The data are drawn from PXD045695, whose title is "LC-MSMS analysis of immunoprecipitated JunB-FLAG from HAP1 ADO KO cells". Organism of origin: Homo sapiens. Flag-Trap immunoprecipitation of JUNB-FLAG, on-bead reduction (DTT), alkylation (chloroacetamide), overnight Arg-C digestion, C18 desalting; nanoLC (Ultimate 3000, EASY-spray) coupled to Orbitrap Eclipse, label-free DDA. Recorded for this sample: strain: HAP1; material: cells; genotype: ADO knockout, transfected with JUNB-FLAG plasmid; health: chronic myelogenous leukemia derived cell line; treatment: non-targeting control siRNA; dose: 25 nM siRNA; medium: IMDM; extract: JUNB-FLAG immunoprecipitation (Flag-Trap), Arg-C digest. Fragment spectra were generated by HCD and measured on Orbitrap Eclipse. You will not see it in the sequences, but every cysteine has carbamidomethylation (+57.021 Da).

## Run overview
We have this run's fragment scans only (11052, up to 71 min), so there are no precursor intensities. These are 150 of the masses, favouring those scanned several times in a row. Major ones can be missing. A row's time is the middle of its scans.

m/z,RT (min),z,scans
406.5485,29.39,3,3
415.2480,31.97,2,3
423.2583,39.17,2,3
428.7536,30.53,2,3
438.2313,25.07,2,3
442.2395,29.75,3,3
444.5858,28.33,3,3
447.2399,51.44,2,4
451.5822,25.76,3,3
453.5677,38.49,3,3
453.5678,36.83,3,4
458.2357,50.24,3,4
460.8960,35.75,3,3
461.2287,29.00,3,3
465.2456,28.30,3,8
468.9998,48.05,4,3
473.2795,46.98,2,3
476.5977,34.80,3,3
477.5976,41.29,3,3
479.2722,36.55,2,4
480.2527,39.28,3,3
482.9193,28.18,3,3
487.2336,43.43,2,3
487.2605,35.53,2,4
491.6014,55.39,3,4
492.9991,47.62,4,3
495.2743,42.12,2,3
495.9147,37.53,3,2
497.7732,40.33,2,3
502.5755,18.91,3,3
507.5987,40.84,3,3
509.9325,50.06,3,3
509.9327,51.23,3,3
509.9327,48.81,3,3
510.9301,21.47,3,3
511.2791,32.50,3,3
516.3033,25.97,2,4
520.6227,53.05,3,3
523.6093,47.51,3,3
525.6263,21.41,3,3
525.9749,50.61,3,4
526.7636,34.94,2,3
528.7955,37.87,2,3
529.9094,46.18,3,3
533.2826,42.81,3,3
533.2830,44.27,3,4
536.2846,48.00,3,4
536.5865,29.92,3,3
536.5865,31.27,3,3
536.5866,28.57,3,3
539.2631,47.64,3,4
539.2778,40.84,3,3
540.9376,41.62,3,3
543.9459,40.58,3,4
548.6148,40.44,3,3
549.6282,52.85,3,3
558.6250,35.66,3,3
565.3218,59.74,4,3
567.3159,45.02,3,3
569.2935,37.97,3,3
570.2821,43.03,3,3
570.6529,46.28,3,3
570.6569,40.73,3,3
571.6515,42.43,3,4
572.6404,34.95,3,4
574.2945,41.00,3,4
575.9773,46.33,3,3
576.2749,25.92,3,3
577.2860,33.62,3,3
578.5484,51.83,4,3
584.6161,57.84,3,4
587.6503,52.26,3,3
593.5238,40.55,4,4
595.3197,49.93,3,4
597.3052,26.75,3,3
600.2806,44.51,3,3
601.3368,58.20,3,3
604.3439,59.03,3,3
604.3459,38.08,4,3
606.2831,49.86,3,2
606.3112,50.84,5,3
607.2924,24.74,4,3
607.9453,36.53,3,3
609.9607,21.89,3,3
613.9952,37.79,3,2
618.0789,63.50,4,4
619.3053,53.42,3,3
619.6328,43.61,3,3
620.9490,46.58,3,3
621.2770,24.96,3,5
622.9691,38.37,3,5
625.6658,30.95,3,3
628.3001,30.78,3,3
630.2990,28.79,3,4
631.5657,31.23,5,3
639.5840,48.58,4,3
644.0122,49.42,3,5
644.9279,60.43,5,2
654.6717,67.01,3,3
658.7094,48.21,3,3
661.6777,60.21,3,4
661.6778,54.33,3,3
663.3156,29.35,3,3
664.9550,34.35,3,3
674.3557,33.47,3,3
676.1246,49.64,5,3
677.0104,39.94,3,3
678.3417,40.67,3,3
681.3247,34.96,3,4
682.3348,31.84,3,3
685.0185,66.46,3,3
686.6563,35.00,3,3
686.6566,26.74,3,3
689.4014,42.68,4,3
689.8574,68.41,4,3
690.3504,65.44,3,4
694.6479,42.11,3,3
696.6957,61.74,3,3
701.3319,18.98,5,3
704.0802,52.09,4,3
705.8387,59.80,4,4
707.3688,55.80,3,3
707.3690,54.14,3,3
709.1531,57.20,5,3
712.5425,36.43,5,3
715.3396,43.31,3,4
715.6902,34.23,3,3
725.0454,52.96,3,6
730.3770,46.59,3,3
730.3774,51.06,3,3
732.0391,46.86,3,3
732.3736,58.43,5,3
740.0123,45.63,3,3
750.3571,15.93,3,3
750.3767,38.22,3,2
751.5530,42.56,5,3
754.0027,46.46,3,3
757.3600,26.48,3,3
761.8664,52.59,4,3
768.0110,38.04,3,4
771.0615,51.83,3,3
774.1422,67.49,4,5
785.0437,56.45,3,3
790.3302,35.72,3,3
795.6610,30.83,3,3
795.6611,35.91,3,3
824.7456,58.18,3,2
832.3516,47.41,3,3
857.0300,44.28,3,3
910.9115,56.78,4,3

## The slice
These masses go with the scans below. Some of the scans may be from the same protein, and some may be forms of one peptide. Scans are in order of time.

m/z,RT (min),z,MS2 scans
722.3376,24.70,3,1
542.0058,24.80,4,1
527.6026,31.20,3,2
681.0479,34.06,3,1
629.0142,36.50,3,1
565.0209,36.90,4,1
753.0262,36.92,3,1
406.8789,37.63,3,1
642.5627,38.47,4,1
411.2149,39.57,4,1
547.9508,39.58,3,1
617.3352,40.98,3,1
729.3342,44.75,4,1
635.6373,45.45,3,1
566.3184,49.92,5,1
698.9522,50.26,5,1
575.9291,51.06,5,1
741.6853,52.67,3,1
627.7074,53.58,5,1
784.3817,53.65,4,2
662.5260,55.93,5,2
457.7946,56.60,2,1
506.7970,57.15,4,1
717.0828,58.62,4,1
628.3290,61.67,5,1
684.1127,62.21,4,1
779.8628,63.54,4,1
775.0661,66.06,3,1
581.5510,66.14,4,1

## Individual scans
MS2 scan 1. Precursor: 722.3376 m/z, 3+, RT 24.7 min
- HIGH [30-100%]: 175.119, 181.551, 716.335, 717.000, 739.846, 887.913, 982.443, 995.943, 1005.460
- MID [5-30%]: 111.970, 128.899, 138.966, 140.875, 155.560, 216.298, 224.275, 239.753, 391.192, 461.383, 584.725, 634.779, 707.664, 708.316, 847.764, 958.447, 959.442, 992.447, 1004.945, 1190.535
Matches: {"RSQWESPSPTPSYRDSER": "90%"}
Interpreted peaks: {"716.335": "precursor-H2O+++", "175.119": "y1", "887.913": "b15++", "995.943": "b17++", "739.846": "y13++", "391.192": "y3", "959.442": "b8 M+1", "958.447": "b8", "992.447": "y8-NH3", "1004.945": "y17++", "1190.535": "y10-NH3"}

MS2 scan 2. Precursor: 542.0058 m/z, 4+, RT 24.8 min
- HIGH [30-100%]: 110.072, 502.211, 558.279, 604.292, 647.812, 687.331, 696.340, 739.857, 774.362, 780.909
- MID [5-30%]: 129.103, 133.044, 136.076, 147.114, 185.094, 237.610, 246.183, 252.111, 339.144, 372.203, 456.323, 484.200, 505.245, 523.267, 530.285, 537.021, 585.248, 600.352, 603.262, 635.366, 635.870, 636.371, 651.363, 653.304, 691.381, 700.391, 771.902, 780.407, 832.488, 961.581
Matches: {"RSQWESPSPTPSYRDSER": "90%"}
Interpreted peaks: {"604.292": "y10++", "696.340": "y12++", "687.331": "b5", "647.812": "y11++", "739.857": "y13++", "774.362": "b6", "136.076": "Imm-Y", "505.245": "y8++", "372.203": "b3", "185.094": "int. SP"}

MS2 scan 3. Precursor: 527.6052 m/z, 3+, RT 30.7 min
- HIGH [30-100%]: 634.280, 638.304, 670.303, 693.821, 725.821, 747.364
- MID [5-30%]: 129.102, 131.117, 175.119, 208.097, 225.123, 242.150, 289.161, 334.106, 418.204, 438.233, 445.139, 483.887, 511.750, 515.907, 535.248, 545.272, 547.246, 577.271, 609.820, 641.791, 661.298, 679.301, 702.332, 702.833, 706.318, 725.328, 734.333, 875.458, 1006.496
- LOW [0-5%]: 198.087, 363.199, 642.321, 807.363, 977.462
Matches: {"GSAFLKAVQGSGDTSR": "90%"}
Interpreted peaks: {"679.301": "y7", "609.820": "b13++", "661.298": "y7-H2O", "535.248": "y5", "175.119": "y1", "977.462": "y10", "807.363": "y8", "198.087": "b3-H2O", "363.199": "y3"}
Likely also present: LQGEM(ox)MKLSEENR (3+, m/z 527.58): b2 242.150, y2 289.161, y3 418.204, y4 547.246, y5 634.280, y6 747.364, y7 875.458, y8 1006.496

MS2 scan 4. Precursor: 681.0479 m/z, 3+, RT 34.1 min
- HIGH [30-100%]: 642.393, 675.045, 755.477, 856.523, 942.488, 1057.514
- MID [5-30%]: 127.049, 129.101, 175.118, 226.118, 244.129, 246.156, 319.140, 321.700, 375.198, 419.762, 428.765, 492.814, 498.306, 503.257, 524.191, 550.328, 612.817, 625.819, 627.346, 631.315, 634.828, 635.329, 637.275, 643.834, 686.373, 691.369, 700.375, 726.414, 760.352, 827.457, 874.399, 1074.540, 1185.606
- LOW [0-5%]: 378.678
Matches: {"RLVEEVTDDKTLPKLER": "99%"}
Interpreted peaks: {"642.393": "y5", "856.523": "y7", "1057.514": "b9", "942.488": "b8", "675.045": "precursor-H2O+++", "755.477": "y6", "550.328": "y9++", "726.414": "b6", "627.346": "b5", "643.834": "b11++", "492.814": "y8++", "635.329": "b11-H2O++ M+1", "634.828": "b11-H2O++", "691.369": "b12-H2O++", "700.375": "b12++", "175.118": "y1", "1185.606": "b10", "827.457": "b7", "321.700": "y5++", "498.306": "b4", "419.762": "y7-H2O++", "244.129": "int. DK", "428.765": "y7++"}

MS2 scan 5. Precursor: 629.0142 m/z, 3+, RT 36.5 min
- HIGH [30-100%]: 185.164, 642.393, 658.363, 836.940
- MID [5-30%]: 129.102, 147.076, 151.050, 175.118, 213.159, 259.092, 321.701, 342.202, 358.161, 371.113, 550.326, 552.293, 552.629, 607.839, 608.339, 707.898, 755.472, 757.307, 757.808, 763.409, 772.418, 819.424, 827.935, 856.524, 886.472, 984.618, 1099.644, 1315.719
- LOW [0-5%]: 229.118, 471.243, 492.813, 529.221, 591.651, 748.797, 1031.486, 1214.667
Against scan 4, the neutral mass is about 156.10 Da lighter. The peaks in common include that scan's y1, y5, y5++, y6, y7, y8++ and y9++. Moved by the same mass: scan 4's b4 to 342.202 (b3 here), b5 to 471.243 (b4 here).
Matches: {"LVEEVTDDKTLPKLER": "99%"}
Interpreted peaks: {"836.940": "y14++", "185.164": "a2", "658.363": "y11++", "642.393": "y5", "707.898": "y12++", "827.935": "y14-H2O++", "213.159": "b2", "772.418": "y13++", "856.524": "y7", "886.472": "y15++", "550.326": "y9++", "755.472": "y6", "259.092": "int. EE", "984.618": "y8", "1315.719": "y11", "608.339": "y10++ M+1", "321.701": "y5++", "607.839": "y10++", "1099.644": "y9", "175.118": "y1", "358.161": "int. VEE", "763.409": "y13-H2O++", "342.202": "b3", "492.813": "y8++", "471.243": "b4", "229.118": "int. VE", "1214.667": "y10"}

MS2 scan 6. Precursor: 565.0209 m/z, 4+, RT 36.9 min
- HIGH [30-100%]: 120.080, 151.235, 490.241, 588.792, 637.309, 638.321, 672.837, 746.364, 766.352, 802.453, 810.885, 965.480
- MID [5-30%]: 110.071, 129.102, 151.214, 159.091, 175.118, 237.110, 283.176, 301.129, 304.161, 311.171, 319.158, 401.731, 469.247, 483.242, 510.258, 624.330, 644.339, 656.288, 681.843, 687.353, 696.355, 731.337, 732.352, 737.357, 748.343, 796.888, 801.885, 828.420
Matches: {"SARVETPSHPGGVSEEFWER": "99%"}
Interpreted peaks: {"490.241": "y3", "637.309": "y4", "638.321": "b13++", "965.480": "b9", "810.885": "b16++", "746.364": "b15++", "672.837": "b14-H2O++", "120.080": "Imm-F", "766.352": "y5", "588.792": "b12++", "304.161": "y2", "681.843": "b14++", "175.118": "y1", "737.357": "b15-H2O++", "159.091": "Imm-W", "319.158": "y4++", "748.343": "y5-H2O", "237.110": "y3-NH3++", "483.242": "b9++", "644.339": "b6", "110.071": "Imm-H", "801.885": "b16-H2O++", "828.420": "b8", "311.171": "int. PGGV"}

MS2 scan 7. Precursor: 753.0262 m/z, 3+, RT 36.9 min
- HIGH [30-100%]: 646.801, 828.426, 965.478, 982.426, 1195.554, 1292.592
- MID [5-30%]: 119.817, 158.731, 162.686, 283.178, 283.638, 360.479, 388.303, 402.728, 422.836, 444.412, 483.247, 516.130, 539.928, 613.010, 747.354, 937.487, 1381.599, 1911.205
Same neutral mass as scan 6, at another charge and at about the same time. Shared peaks include that scan's b8, b9 and b9++.
Matches: {"SARVETPSHPGGVSEEFWER": "60%"}
Interpreted peaks: {"965.478": "b9", "646.801": "y11++", "1292.592": "y11", "828.426": "b8", "982.426": "y7", "1195.554": "y10", "483.247": "b9++", "937.487": "a9", "747.354": "precursor-NH3+++"}

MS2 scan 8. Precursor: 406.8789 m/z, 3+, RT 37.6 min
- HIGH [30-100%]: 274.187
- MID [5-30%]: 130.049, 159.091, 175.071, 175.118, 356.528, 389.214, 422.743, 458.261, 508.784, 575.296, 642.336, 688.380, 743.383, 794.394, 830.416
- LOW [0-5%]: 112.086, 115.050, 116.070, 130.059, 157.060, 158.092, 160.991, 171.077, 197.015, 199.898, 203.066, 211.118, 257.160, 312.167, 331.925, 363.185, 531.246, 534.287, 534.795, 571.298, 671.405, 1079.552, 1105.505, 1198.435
Matches: {"DSTARIWDVR": "99%"}
Interpreted peaks: {"274.187": "y2", "175.071": "a2", "175.118": "y1", "458.261": "y7++", "508.784": "y8++", "389.214": "y3", "159.091": "Imm-W", "830.416": "b7", "688.380": "y5", "575.296": "y4", "422.743": "y6++", "257.160": "y2-NH3", "203.066": "b2", "571.298": "int. RIWD", "531.246": "b5", "158.092": "y1-NH3", "112.086": "Imm-R-NH3"}

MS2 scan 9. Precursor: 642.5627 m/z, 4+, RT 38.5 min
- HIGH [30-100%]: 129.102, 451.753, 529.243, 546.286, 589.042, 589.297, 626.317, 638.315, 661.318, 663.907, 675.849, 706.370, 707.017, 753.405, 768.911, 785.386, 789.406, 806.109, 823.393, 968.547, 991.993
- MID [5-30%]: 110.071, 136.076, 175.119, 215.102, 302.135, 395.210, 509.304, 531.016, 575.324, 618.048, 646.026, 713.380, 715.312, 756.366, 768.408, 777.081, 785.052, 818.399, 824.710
Matches: {"VDSFHESTEGKVGYELKDEIER": "99%"}
Interpreted peaks: {"661.318": "y5", "823.393": "y21+++", "785.386": "y20+++ M+1", "707.017": "y18+++", "451.753": "y7++", "626.317": "y10++", "675.849": "y11++", "638.315": "precursor-NH3++++", "789.406": "y6", "589.042": "y20++++", "589.297": "y15+++", "768.911": "y13++ M+1", "546.286": "y4", "215.102": "b2", "175.119": "y1", "785.052": "y20+++", "110.071": "Imm-H", "136.076": "Imm-Y", "768.408": "y13++", "395.210": "y6++", "302.135": "b3", "715.312": "b6"}

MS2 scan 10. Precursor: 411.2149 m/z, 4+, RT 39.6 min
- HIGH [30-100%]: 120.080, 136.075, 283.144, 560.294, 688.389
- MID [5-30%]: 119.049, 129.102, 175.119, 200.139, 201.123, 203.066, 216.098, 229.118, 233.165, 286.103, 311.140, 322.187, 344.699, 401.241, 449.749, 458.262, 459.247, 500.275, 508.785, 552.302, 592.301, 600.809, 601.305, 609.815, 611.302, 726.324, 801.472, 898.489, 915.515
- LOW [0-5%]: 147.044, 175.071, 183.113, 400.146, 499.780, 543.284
Matches: {"YFIDSTNLKTHFR": "99%"}
Interpreted peaks: {"136.075": "Imm-Y", "120.080": "Imm-F", "560.294": "y4", "688.389": "y5", "283.144": "a2", "609.815": "y10++", "552.302": "y9++", "459.247": "y3", "801.472": "y6", "175.119": "y1", "322.187": "y2", "601.305": "y10-NH3++", "915.515": "y7", "311.140": "b2", "508.785": "y8++", "600.809": "y10-H2O++", "458.262": "y7++", "401.241": "y6++", "449.749": "y7-NH3++", "201.123": "int. ID-CO", "344.699": "y5++", "229.118": "int. ID", "592.301": "b10++", "203.066": "int. DS", "216.098": "int. TN", "500.275": "y8-NH3++", "898.489": "y7-NH3", "175.071": "int. DS-CO", "499.780": "y8-H2O++"}

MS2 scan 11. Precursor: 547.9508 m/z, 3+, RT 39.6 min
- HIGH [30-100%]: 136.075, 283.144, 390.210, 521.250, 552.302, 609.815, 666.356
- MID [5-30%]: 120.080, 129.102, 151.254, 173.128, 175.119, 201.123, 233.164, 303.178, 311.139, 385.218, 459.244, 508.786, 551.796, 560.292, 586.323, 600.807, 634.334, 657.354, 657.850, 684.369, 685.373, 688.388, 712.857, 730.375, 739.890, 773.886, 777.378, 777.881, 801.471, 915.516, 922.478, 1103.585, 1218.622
Same neutral mass as scan 10, in a different charge state and at about the same time. Recurring here: that scan's y3, y4, y5, y6, y7, y8++, y9++ and y10++.
Matches: {"YFIDSTNLKTHFR": "99%"}
Interpreted peaks: {"666.356": "y11++", "283.144": "a2", "136.075": "Imm-Y", "609.815": "y10++", "552.302": "y9++", "739.890": "y12++", "120.080": "Imm-F", "560.292": "y4", "311.139": "b2", "688.388": "y5", "175.119": "y1", "657.850": "y11-H2O++ M+1", "1218.622": "y10", "508.786": "y8++", "657.354": "y11-H2O++", "459.244": "y3", "915.516": "y7", "801.471": "y6", "600.807": "y10-H2O++", "1103.585": "y9"}
Likely also present: IRDPNQGGKDITEEIMSGAR (4+, m/z 547.53): y3 303.178, b3 385.218, y4 390.210, y5 521.250, y6 634.334

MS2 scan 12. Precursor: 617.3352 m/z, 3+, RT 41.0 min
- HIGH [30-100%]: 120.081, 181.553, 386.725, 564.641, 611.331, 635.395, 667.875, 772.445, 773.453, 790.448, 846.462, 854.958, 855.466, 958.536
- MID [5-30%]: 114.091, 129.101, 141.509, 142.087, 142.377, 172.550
Matches: {"(ac)-VEEVQKHSVHTLVFR": "90%"}
Interpreted peaks: {"855.466": "y14++ M+1", "958.536": "y8", "611.331": "precursor-H2O+++", "854.958": "y14++", "635.395": "y5", "846.462": "y14-NH3++", "667.875": "y11-NH3++", "790.448": "y13++", "772.445": "y6", "386.725": "y6++", "120.081": "Imm-F", "142.087": "b1", "114.091": "a1"}

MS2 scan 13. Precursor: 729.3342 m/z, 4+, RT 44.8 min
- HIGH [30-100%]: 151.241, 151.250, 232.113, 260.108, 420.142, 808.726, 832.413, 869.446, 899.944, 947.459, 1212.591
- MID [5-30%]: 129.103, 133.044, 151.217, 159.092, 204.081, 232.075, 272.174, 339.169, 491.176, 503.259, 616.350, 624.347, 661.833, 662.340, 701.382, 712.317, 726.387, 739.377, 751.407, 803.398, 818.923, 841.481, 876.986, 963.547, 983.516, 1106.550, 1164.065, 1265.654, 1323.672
Matches: {"CVCAPDCSNITWKGPVCGLDGKTYR": "90%"}
Interpreted peaks: {"232.113": "a2", "808.726": "y21+++", "869.446": "y15++", "260.108": "b2", "1212.591": "y21++", "420.142": "b3", "832.413": "y22+++", "662.340": "y12++ M+1", "739.377": "y6", "661.833": "y12++", "133.044": "a1", "204.081": "int. CA-CO", "624.347": "y5", "1106.550": "y19++", "1164.065": "y20++", "491.176": "b4", "159.092": "Imm-W", "818.923": "y14++", "232.075": "int. CA", "1265.654": "y11"}

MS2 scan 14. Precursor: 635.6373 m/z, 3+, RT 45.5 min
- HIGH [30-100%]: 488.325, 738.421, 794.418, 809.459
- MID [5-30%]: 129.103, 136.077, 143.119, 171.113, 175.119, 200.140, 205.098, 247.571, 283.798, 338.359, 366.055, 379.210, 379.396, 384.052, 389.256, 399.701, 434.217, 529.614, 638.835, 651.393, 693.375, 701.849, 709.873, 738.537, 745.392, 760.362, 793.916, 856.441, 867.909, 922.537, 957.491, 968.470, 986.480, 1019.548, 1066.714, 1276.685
Matches: {"GLTDCCLKTYSQVGFR": "90%"}
Interpreted peaks: {"867.909": "y14++", "143.119": "a2", "957.491": "y8", "693.375": "y6", "171.113": "b2", "379.210": "y3", "136.077": "Imm-Y", "175.119": "y1", "856.441": "y7"}

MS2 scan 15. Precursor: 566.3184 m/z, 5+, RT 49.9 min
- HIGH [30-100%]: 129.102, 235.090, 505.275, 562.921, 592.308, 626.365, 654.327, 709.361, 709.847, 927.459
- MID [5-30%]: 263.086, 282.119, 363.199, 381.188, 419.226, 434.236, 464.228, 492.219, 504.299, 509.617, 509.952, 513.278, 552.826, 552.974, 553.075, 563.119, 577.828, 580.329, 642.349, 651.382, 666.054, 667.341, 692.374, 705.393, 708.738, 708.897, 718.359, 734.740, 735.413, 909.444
Matches: {"LWNLLALHQIGQRTISTASHRHFK": "30%"}
Interpreted peaks: {"592.308": "y10++", "129.102": "y1-H2O", "562.921": "precursor-NH3^5", "563.119": "precursor-NH3^5 M+1", "580.329": "y15+++"}

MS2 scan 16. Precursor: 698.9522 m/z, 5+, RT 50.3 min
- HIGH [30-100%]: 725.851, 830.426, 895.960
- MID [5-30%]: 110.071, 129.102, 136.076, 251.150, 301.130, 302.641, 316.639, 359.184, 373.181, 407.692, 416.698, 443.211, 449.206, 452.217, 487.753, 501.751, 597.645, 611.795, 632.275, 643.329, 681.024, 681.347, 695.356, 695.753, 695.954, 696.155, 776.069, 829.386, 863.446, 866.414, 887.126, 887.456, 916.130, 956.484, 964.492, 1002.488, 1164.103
Matches: {"HYHGHLSAVYGLDLHPTIDVLVTCSRDSTAR": "90%"}
Interpreted peaks: {"895.960": "y16++", "830.426": "y22+++", "725.851": "b13++", "443.211": "b8-H2O++", "316.639": "b5++", "452.217": "b8++", "416.698": "b7++", "136.076": "Imm-Y", "110.071": "Imm-H", "887.456": "y16-NH3++", "501.751": "b9++", "863.446": "y23+++", "776.069": "y21+++", "373.181": "b6++", "916.130": "y25+++", "632.275": "b5", "964.492": "y17++", "597.645": "y16+++", "695.356": "precursor-H2O^5", "301.130": "b2", "251.150": "int. HL", "681.024": "y18+++", "887.126": "y24+++", "643.329": "y17+++", "449.206": "int. YGLD", "407.692": "b7-H2O++", "611.795": "b11++", "1002.488": "b9"}

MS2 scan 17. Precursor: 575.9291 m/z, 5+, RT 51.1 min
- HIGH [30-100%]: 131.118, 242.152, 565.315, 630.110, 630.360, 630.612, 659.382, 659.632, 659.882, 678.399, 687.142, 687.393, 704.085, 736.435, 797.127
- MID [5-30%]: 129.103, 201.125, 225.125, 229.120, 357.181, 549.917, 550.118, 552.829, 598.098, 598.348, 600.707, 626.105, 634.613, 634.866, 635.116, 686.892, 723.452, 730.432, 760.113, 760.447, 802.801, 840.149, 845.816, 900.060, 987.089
Matches: {"LQVEQAPHSSPGAKLVKLADKLYNLR": "90%"}
Interpreted peaks: {"736.435": "y20+++", "242.152": "b2", "565.315": "y4", "704.085": "y19+++", "678.399": "y5", "760.447": "y21+++ M+1", "845.816": "y23+++", "987.089": "y18++", "225.125": "b2-NH3", "802.801": "y22+++", "357.181": "int. QVE", "900.060": "y16++", "723.452": "y12++", "760.113": "y21+++"}

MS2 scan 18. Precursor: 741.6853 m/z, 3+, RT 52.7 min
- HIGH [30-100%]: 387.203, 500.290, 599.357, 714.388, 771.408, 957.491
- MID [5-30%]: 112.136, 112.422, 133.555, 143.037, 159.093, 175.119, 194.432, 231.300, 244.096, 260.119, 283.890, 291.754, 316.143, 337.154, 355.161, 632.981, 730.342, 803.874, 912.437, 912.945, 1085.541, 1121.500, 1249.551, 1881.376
Matches: {"ALAMLRDWCRWM(ox)GANAER": "85%"}
Interpreted peaks: {"771.408": "b7", "957.491": "b8", "387.203": "b4", "500.290": "b5", "159.093": "Imm-W", "175.119": "y1", "803.874": "b12++"}

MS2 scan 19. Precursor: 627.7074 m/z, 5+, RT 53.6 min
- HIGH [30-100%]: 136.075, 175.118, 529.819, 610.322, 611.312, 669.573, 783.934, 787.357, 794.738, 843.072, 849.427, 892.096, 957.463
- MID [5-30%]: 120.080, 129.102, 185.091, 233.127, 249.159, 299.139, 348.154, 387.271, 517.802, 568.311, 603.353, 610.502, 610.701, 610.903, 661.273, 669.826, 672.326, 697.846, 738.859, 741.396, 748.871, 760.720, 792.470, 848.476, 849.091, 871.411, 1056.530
Matches: {"SPYLFSCGEDKQVKCWDLEYNKVIR": "90%"}
Interpreted peaks: {"175.118": "y1", "136.075": "Imm-Y", "892.096": "y21+++", "843.072": "y20+++", "120.080": "Imm-F", "185.091": "b2", "348.154": "b3", "760.720": "y18+++", "792.470": "y6", "387.271": "y3", "517.802": "y8++"}

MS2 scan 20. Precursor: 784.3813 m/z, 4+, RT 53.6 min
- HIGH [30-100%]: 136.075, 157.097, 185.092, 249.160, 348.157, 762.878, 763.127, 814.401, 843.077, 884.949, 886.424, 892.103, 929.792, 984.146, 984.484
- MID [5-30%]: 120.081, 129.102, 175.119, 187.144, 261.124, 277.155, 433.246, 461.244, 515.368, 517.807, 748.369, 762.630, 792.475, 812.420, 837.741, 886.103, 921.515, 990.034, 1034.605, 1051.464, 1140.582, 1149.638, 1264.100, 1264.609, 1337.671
Same neutral mass as scan 19, in a different charge state and at about the same time. Recurring here: scan 19's b2, b3, y1, y6, y8++, y20+++ and y21+++.
Matches: {"SPYLFSCGEDKQVKCWDLEYNKVIR": "99%"}
Interpreted peaks: {"892.103": "y21+++", "984.484": "y23+++ M+1", "929.792": "y22+++", "136.075": "Imm-Y", "843.077": "y20+++", "348.157": "b3", "762.878": "y24++++ M+1", "185.092": "b2", "157.097": "a2", "763.127": "y24++++ M+2", "984.146": "y23+++", "249.160": "int. YL-CO", "792.475": "y6", "1264.609": "y20++ M+1", "921.515": "y7", "812.420": "y12++", "762.630": "y24++++", "748.369": "y11++", "1149.638": "y9", "1034.605": "y8", "461.244": "b4", "517.807": "y8++", "433.246": "a4", "261.124": "int. PY", "1140.582": "y18++", "120.081": "Imm-F", "277.155": "int. YL", "1264.100": "y20++", "515.368": "y4", "175.119": "y1", "990.034": "y15++"}

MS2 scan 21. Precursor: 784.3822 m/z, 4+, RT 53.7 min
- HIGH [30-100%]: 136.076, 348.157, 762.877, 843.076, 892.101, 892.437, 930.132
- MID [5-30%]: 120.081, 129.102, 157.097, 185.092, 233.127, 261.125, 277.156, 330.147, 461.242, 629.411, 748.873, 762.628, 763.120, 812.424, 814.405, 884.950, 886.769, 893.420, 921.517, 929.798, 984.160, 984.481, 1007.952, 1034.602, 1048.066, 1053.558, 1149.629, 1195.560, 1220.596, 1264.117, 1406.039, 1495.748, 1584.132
Same neutral mass as scan 19, in a different charge state and at about the same time. Shared peaks include scan 19's b2, b3, y20+++ and y21+++.
Matches: {"SPYLFSCGEDKQVKCWDLEYNKVIR": "90%"}
Interpreted peaks: {"892.437": "y21+++ M+1", "892.101": "y21+++", "930.132": "y22+++ M+1", "843.076": "y20+++", "136.076": "Imm-Y", "348.157": "b3", "762.877": "y24++++ M+1", "157.097": "a2", "461.242": "b4", "1034.602": "y8", "185.092": "b2", "921.517": "y7", "929.798": "y22+++", "984.160": "y23+++", "1149.629": "y9", "812.424": "y12++", "1264.117": "y20++", "762.628": "y24++++", "1495.748": "y11", "261.125": "int. PY", "233.127": "int. PY-CO", "1220.596": "y19++", "629.411": "y5", "120.081": "Imm-F", "277.156": "int. YL", "330.147": "b3-H2O"}

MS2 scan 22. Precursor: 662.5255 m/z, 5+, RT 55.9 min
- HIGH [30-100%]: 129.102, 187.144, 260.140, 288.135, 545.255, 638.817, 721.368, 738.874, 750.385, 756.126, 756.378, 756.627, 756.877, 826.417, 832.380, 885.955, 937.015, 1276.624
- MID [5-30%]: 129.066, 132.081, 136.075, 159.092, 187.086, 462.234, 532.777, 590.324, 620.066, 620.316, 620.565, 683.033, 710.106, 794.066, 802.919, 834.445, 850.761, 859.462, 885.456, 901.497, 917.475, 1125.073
Matches: {"TWGQKCAPMSDLTDLKSLPDTELMKDTAR": "99%"}
Interpreted peaks: {"260.140": "a2", "826.417": "y22+++", "750.385": "y20+++", "288.135": "b2", "638.817": "y11++", "721.368": "y6", "738.874": "y13++", "1276.624": "y11", "832.380": "b7", "802.919": "y14++", "794.066": "y21+++", "1125.073": "y20++", "859.462": "y15++", "590.324": "y5", "462.234": "y4", "532.777": "y9++", "159.092": "Imm-W", "834.445": "y7", "683.033": "y18+++"}

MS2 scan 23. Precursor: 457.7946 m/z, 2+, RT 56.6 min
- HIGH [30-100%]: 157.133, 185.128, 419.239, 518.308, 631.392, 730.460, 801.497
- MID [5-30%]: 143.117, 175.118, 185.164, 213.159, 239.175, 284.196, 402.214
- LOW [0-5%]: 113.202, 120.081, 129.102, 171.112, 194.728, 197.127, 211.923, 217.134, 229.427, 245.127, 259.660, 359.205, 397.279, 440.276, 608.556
Matches: {"LAVLVPFR": "99%"}
Interpreted peaks: {"631.392": "y5", "730.460": "y6", "419.239": "y3", "518.308": "y4", "185.128": "b2", "801.497": "y7", "157.133": "a2", "284.196": "b3", "213.159": "int. VL", "185.164": "int. VL-CO", "402.214": "y3-NH3", "175.118": "y1", "143.117": "int. AV-CO", "245.127": "int. PF", "397.279": "b4", "171.112": "int. AV", "197.127": "int. VP", "120.081": "Imm-F", "259.660": "y4++", "217.134": "int. PF-CO"}

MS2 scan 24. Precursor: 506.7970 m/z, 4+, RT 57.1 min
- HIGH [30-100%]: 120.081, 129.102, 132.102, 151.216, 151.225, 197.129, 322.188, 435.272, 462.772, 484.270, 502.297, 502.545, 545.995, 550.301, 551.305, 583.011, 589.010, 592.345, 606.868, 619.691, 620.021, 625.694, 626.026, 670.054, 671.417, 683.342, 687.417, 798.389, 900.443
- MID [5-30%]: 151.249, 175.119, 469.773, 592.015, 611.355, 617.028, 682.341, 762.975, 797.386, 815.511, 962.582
Matches: {"QLEEALKHLFKQRGLTI": "90%"}
Interpreted peaks: {"502.545": "precursor-NH3++++", "502.297": "precursor-H2O++++", "606.868": "y10++", "132.102": "y1", "687.417": "y6", "120.081": "Imm-F", "962.582": "y8", "815.511": "y7", "762.975": "y13++"}

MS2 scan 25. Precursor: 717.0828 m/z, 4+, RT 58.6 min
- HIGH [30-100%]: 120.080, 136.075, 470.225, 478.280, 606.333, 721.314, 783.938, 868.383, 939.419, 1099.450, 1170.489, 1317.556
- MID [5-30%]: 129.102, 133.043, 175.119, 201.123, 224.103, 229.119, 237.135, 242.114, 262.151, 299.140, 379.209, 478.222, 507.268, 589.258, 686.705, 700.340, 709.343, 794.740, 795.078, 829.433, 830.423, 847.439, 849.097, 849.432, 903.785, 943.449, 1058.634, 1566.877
Matches: {"VHAAVQPGSLDSESGIFACAFDQSESR": "99%"}
Interpreted peaks: {"606.333": "b6", "868.383": "y7", "721.314": "y6", "939.419": "y8", "1099.450": "y9", "120.080": "Imm-F", "1170.489": "y10", "1317.556": "y11", "478.280": "b5", "470.225": "int. PGSLD", "379.209": "b4", "237.135": "b2", "829.433": "b9-H2O", "262.151": "y2", "709.343": "b15-H2O++", "175.119": "y1", "478.222": "y4", "201.123": "int. SL", "229.119": "int. LD", "589.258": "y5-NH3", "847.439": "b9", "133.043": "Imm-C(cam)", "830.423": "b9-NH3", "224.103": "int. PGS-H2O", "242.114": "int. PGS"}

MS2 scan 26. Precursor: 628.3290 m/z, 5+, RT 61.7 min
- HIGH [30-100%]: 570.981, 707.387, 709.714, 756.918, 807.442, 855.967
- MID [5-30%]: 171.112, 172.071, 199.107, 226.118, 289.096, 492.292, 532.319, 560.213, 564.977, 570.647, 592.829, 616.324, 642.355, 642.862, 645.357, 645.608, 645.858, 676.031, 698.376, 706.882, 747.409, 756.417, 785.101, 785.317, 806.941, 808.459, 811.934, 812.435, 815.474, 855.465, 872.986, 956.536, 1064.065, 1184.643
Matches: {"CQAAEPQIITGSHDTTIRLWDLVAGKTR": "90%"}
Interpreted peaks: {"709.714": "y19+++", "747.409": "y20+++", "560.213": "b5", "676.031": "y18+++", "532.319": "y5", "785.101": "y21+++", "785.317": "b7", "289.096": "b2", "872.986": "y15++", "1064.065": "y19++", "815.474": "y14++"}

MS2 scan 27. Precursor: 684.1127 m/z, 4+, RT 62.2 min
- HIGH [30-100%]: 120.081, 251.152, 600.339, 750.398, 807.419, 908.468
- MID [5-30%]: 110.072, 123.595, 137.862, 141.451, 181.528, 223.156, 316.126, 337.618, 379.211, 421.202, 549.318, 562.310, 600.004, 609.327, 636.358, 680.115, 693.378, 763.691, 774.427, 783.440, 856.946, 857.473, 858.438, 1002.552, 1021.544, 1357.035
Matches: {"HLFCPDLLRDKVAFITGGGSGIGFR": "90%"}
Interpreted peaks: {"908.468": "y10", "807.419": "y9", "251.152": "b2", "750.398": "y8", "120.081": "Imm-F", "223.156": "a2", "693.378": "y7", "636.358": "y6", "1021.544": "y11", "110.072": "Imm-H", "549.318": "y5", "379.211": "y3", "856.946": "b14++", "774.427": "b13-H2O++", "609.327": "b15+++"}

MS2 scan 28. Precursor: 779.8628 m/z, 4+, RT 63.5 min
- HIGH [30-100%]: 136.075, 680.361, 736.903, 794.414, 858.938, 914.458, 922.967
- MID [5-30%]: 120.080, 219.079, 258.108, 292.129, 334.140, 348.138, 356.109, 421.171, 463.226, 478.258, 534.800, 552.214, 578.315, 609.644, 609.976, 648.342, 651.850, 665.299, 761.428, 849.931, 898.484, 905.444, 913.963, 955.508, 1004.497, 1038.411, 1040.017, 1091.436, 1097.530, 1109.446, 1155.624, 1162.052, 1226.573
Matches: {"MSFGEIEEDAYQEDLGFSLGHLGKSGSGR": "99%"}
Interpreted peaks: {"680.361": "y14++", "858.938": "y17++", "794.414": "y16++", "136.075": "Imm-Y", "736.903": "y15++", "922.967": "y18++", "914.458": "y18-NH3++", "578.315": "y12++", "1004.497": "y19++", "648.342": "y7", "651.850": "y13++", "1109.446": "b10", "955.508": "y10", "1038.411": "b9", "292.129": "int. YQ", "761.428": "y8", "120.080": "Imm-F", "463.226": "y5", "849.931": "y17-H2O++", "552.214": "b5", "1097.530": "y21++", "1040.017": "y20++", "534.800": "y11++", "913.963": "y18-H2O++", "1162.052": "y22++", "478.258": "y10++", "665.299": "b6", "898.484": "y9", "1091.436": "b10-H2O", "1226.573": "y23++", "1155.624": "y12", "348.138": "b3-H2O", "334.140": "int. FGE", "219.079": "b2", "421.171": "int. YQE", "258.108": "int. QE"}

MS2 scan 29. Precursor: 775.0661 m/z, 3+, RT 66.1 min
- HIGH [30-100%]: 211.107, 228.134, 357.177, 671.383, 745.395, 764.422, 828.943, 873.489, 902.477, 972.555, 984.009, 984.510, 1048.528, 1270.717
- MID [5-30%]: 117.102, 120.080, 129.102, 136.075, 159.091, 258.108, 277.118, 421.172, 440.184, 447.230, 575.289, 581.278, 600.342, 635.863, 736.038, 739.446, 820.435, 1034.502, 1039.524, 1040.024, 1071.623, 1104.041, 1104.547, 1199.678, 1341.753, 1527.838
Matches: {"VQEYFEWAAQVVKGLQGTNR": "99%"}
Interpreted peaks: {"1048.528": "y18++", "228.134": "b2", "984.510": "y17++ M+1", "745.395": "y7", "902.477": "y16++", "972.555": "y9", "984.009": "y17++", "764.422": "y14++", "873.489": "y8", "828.943": "y15++", "357.177": "b3", "1270.717": "y12", "671.383": "y13++", "211.107": "b2-NH3", "1071.623": "y10", "1341.753": "y13", "1199.678": "y11", "1104.547": "y19-NH3++ M+1", "1040.024": "y18-NH3++", "635.863": "y12++", "447.230": "y4", "575.289": "y5", "1104.041": "y19-NH3++", "120.080": "Imm-F", "440.184": "int. EYF", "258.108": "int. QE", "1039.524": "y18-H2O++", "136.075": "Imm-Y", "277.118": "int. FE", "820.435": "y15-NH3++", "159.091": "Imm-W", "1527.838": "y14", "600.342": "y11++", "421.172": "int. QEY"}

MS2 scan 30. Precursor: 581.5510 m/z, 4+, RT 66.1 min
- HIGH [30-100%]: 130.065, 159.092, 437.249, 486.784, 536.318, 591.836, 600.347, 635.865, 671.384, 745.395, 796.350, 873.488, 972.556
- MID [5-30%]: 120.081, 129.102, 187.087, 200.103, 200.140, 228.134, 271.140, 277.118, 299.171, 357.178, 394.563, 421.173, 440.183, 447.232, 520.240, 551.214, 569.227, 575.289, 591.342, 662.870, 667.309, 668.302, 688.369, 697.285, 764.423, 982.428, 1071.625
Same neutral mass as scan 29, in a different charge state and at about the same time. The peaks in common include that scan's y7, y8, y9, y10, y11++, y12++, y13++ and y14++.
Matches: {"VQEYFEWAAQVVKGLQGTNR": "99%"}
Interpreted peaks: {"635.865": "y12++", "745.395": "y7", "159.092": "Imm-W", "671.384": "y13++", "536.318": "y10++", "591.836": "y11-NH3++", "873.488": "y8", "600.347": "y11++", "437.249": "y8++", "486.784": "y9++", "796.350": "b6", "972.556": "y9", "200.103": "int. AQ", "447.232": "y4", "591.342": "y11-H2O++", "228.134": "b2", "575.289": "y5", "764.423": "y14++", "357.178": "b3", "299.171": "int. AQV", "1071.625": "y10", "120.081": "Imm-F", "982.428": "b7", "667.309": "b5", "520.240": "b4", "277.118": "int. FE", "421.173": "int. QEY", "271.140": "int. AAQ", "688.369": "y6", "440.183": "int. EYF", "569.227": "int. EYFE", "662.870": "y13-NH3++", "200.140": "a2"}

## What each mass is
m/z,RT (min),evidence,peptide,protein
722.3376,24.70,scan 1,RSQWESPSPTPSYRDSER,DHX38
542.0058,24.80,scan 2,RSQWESPSPTPSYRDSER,DHX38
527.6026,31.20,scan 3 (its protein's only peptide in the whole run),GSAFLKAVQGSGDTSR,UIMC1 (rests on one peptide)
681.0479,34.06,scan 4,RLVEEVTDDKTLPKLER,HDDC3
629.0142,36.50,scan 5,LVEEVTDDKTLPKLER,HDDC3
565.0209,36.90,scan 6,SARVETPSHPGGVSEEFWER,DHX38
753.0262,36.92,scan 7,SARVETPSHPGGVSEEFWER (uncertain),"DHX38, if the peptide is right"
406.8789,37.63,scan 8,DSTARIWDVR,PLRG1
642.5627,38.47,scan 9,VDSFHESTEGKVGYELKDEIER,PRPF31
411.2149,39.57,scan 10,YFIDSTNLKTHFR,ZNF593
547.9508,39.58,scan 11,YFIDSTNLKTHFR,ZNF593
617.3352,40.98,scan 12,(ac)-VEEVQKHSVHTLVFR,PLRG1
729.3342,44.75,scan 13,CVCAPDCSNITWKGPVCGLDGKTYR,FST
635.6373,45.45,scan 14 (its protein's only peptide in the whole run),GLTDCCLKTYSQVGFR,SLC25A15 (rests on one peptide)
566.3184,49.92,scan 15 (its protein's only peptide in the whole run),LWNLLALHQIGQRTISTASHRHFK (only a guess),"COX7A2P2, if the peptide is right (rests on one peptide)"
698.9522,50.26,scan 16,HYHGHLSAVYGLDLHPTIDVLVTCSRDSTAR,PLRG1
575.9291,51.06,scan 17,LQVEQAPHSSPGAKLVKLADKLYNLR,HDDC3
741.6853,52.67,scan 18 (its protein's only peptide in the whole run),ALAMLRDWCRWM(ox)GANAER,PNMA6E (rests on one peptide)
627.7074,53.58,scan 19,SPYLFSCGEDKQVKCWDLEYNKVIR,PLRG1
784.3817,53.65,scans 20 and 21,SPYLFSCGEDKQVKCWDLEYNKVIR,PLRG1
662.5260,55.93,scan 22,TWGQKCAPMSDLTDLKSLPDTELMKDTAR,MKI67
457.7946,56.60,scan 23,LAVLVPFR,B4GALT7
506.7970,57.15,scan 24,QLEEALKHLFKQRGLTI,HDDC3
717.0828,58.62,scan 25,VHAAVQPGSLDSESGIFACAFDQSESR,PLRG1
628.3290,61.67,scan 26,CQAAEPQIITGSHDTTIRLWDLVAGKTR,PLRG1
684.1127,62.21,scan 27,HLFCPDLLRDKVAFITGGGSGIGFR,DECR2
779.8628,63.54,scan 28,MSFGEIEEDAYQEDLGFSLGHLGKSGSGR,PRPF31
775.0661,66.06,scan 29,VQEYFEWAAQVVKGLQGTNR,HDDC3
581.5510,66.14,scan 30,VQEYFEWAAQVVKGLQGTNR,HDDC3

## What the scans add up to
- Scans 1, 2 and 6: 2 peptides of Pre-mRNA-splicing factor ATP-dependent RNA helicase PRP16 (DHX38, Q92620). These scans cover residues 112-131 and 227-244 of its 1227 residues. Scan 7 may belong here too.
- Scans 4, 5, 17, 24, 29 and 30: 5 peptides of Guanosine-3',5'-bis(diphosphate) 3'-pyrophosphohydrolase MESH1 (HDDC3, Q8N4P3). These scans cover residues 84-100, 103-128 and 143-179 of its 179 residues.
- Scans 8, 12, 16, 19, 20, 21, 25 and 26: 6 peptides of Pleiotropic regulator 1 (PLRG1, O43660). These scans cover residues 2-16, 258-318, 338-365 and 450-476 of its 514 residues.
- Scans 9 and 28: 2 peptides of U4/U6 small nuclear ribonucleoprotein Prp31 (PRPF31, Q8WWY3). These scans cover residues 305-326 and 378-406 of its 499 residues.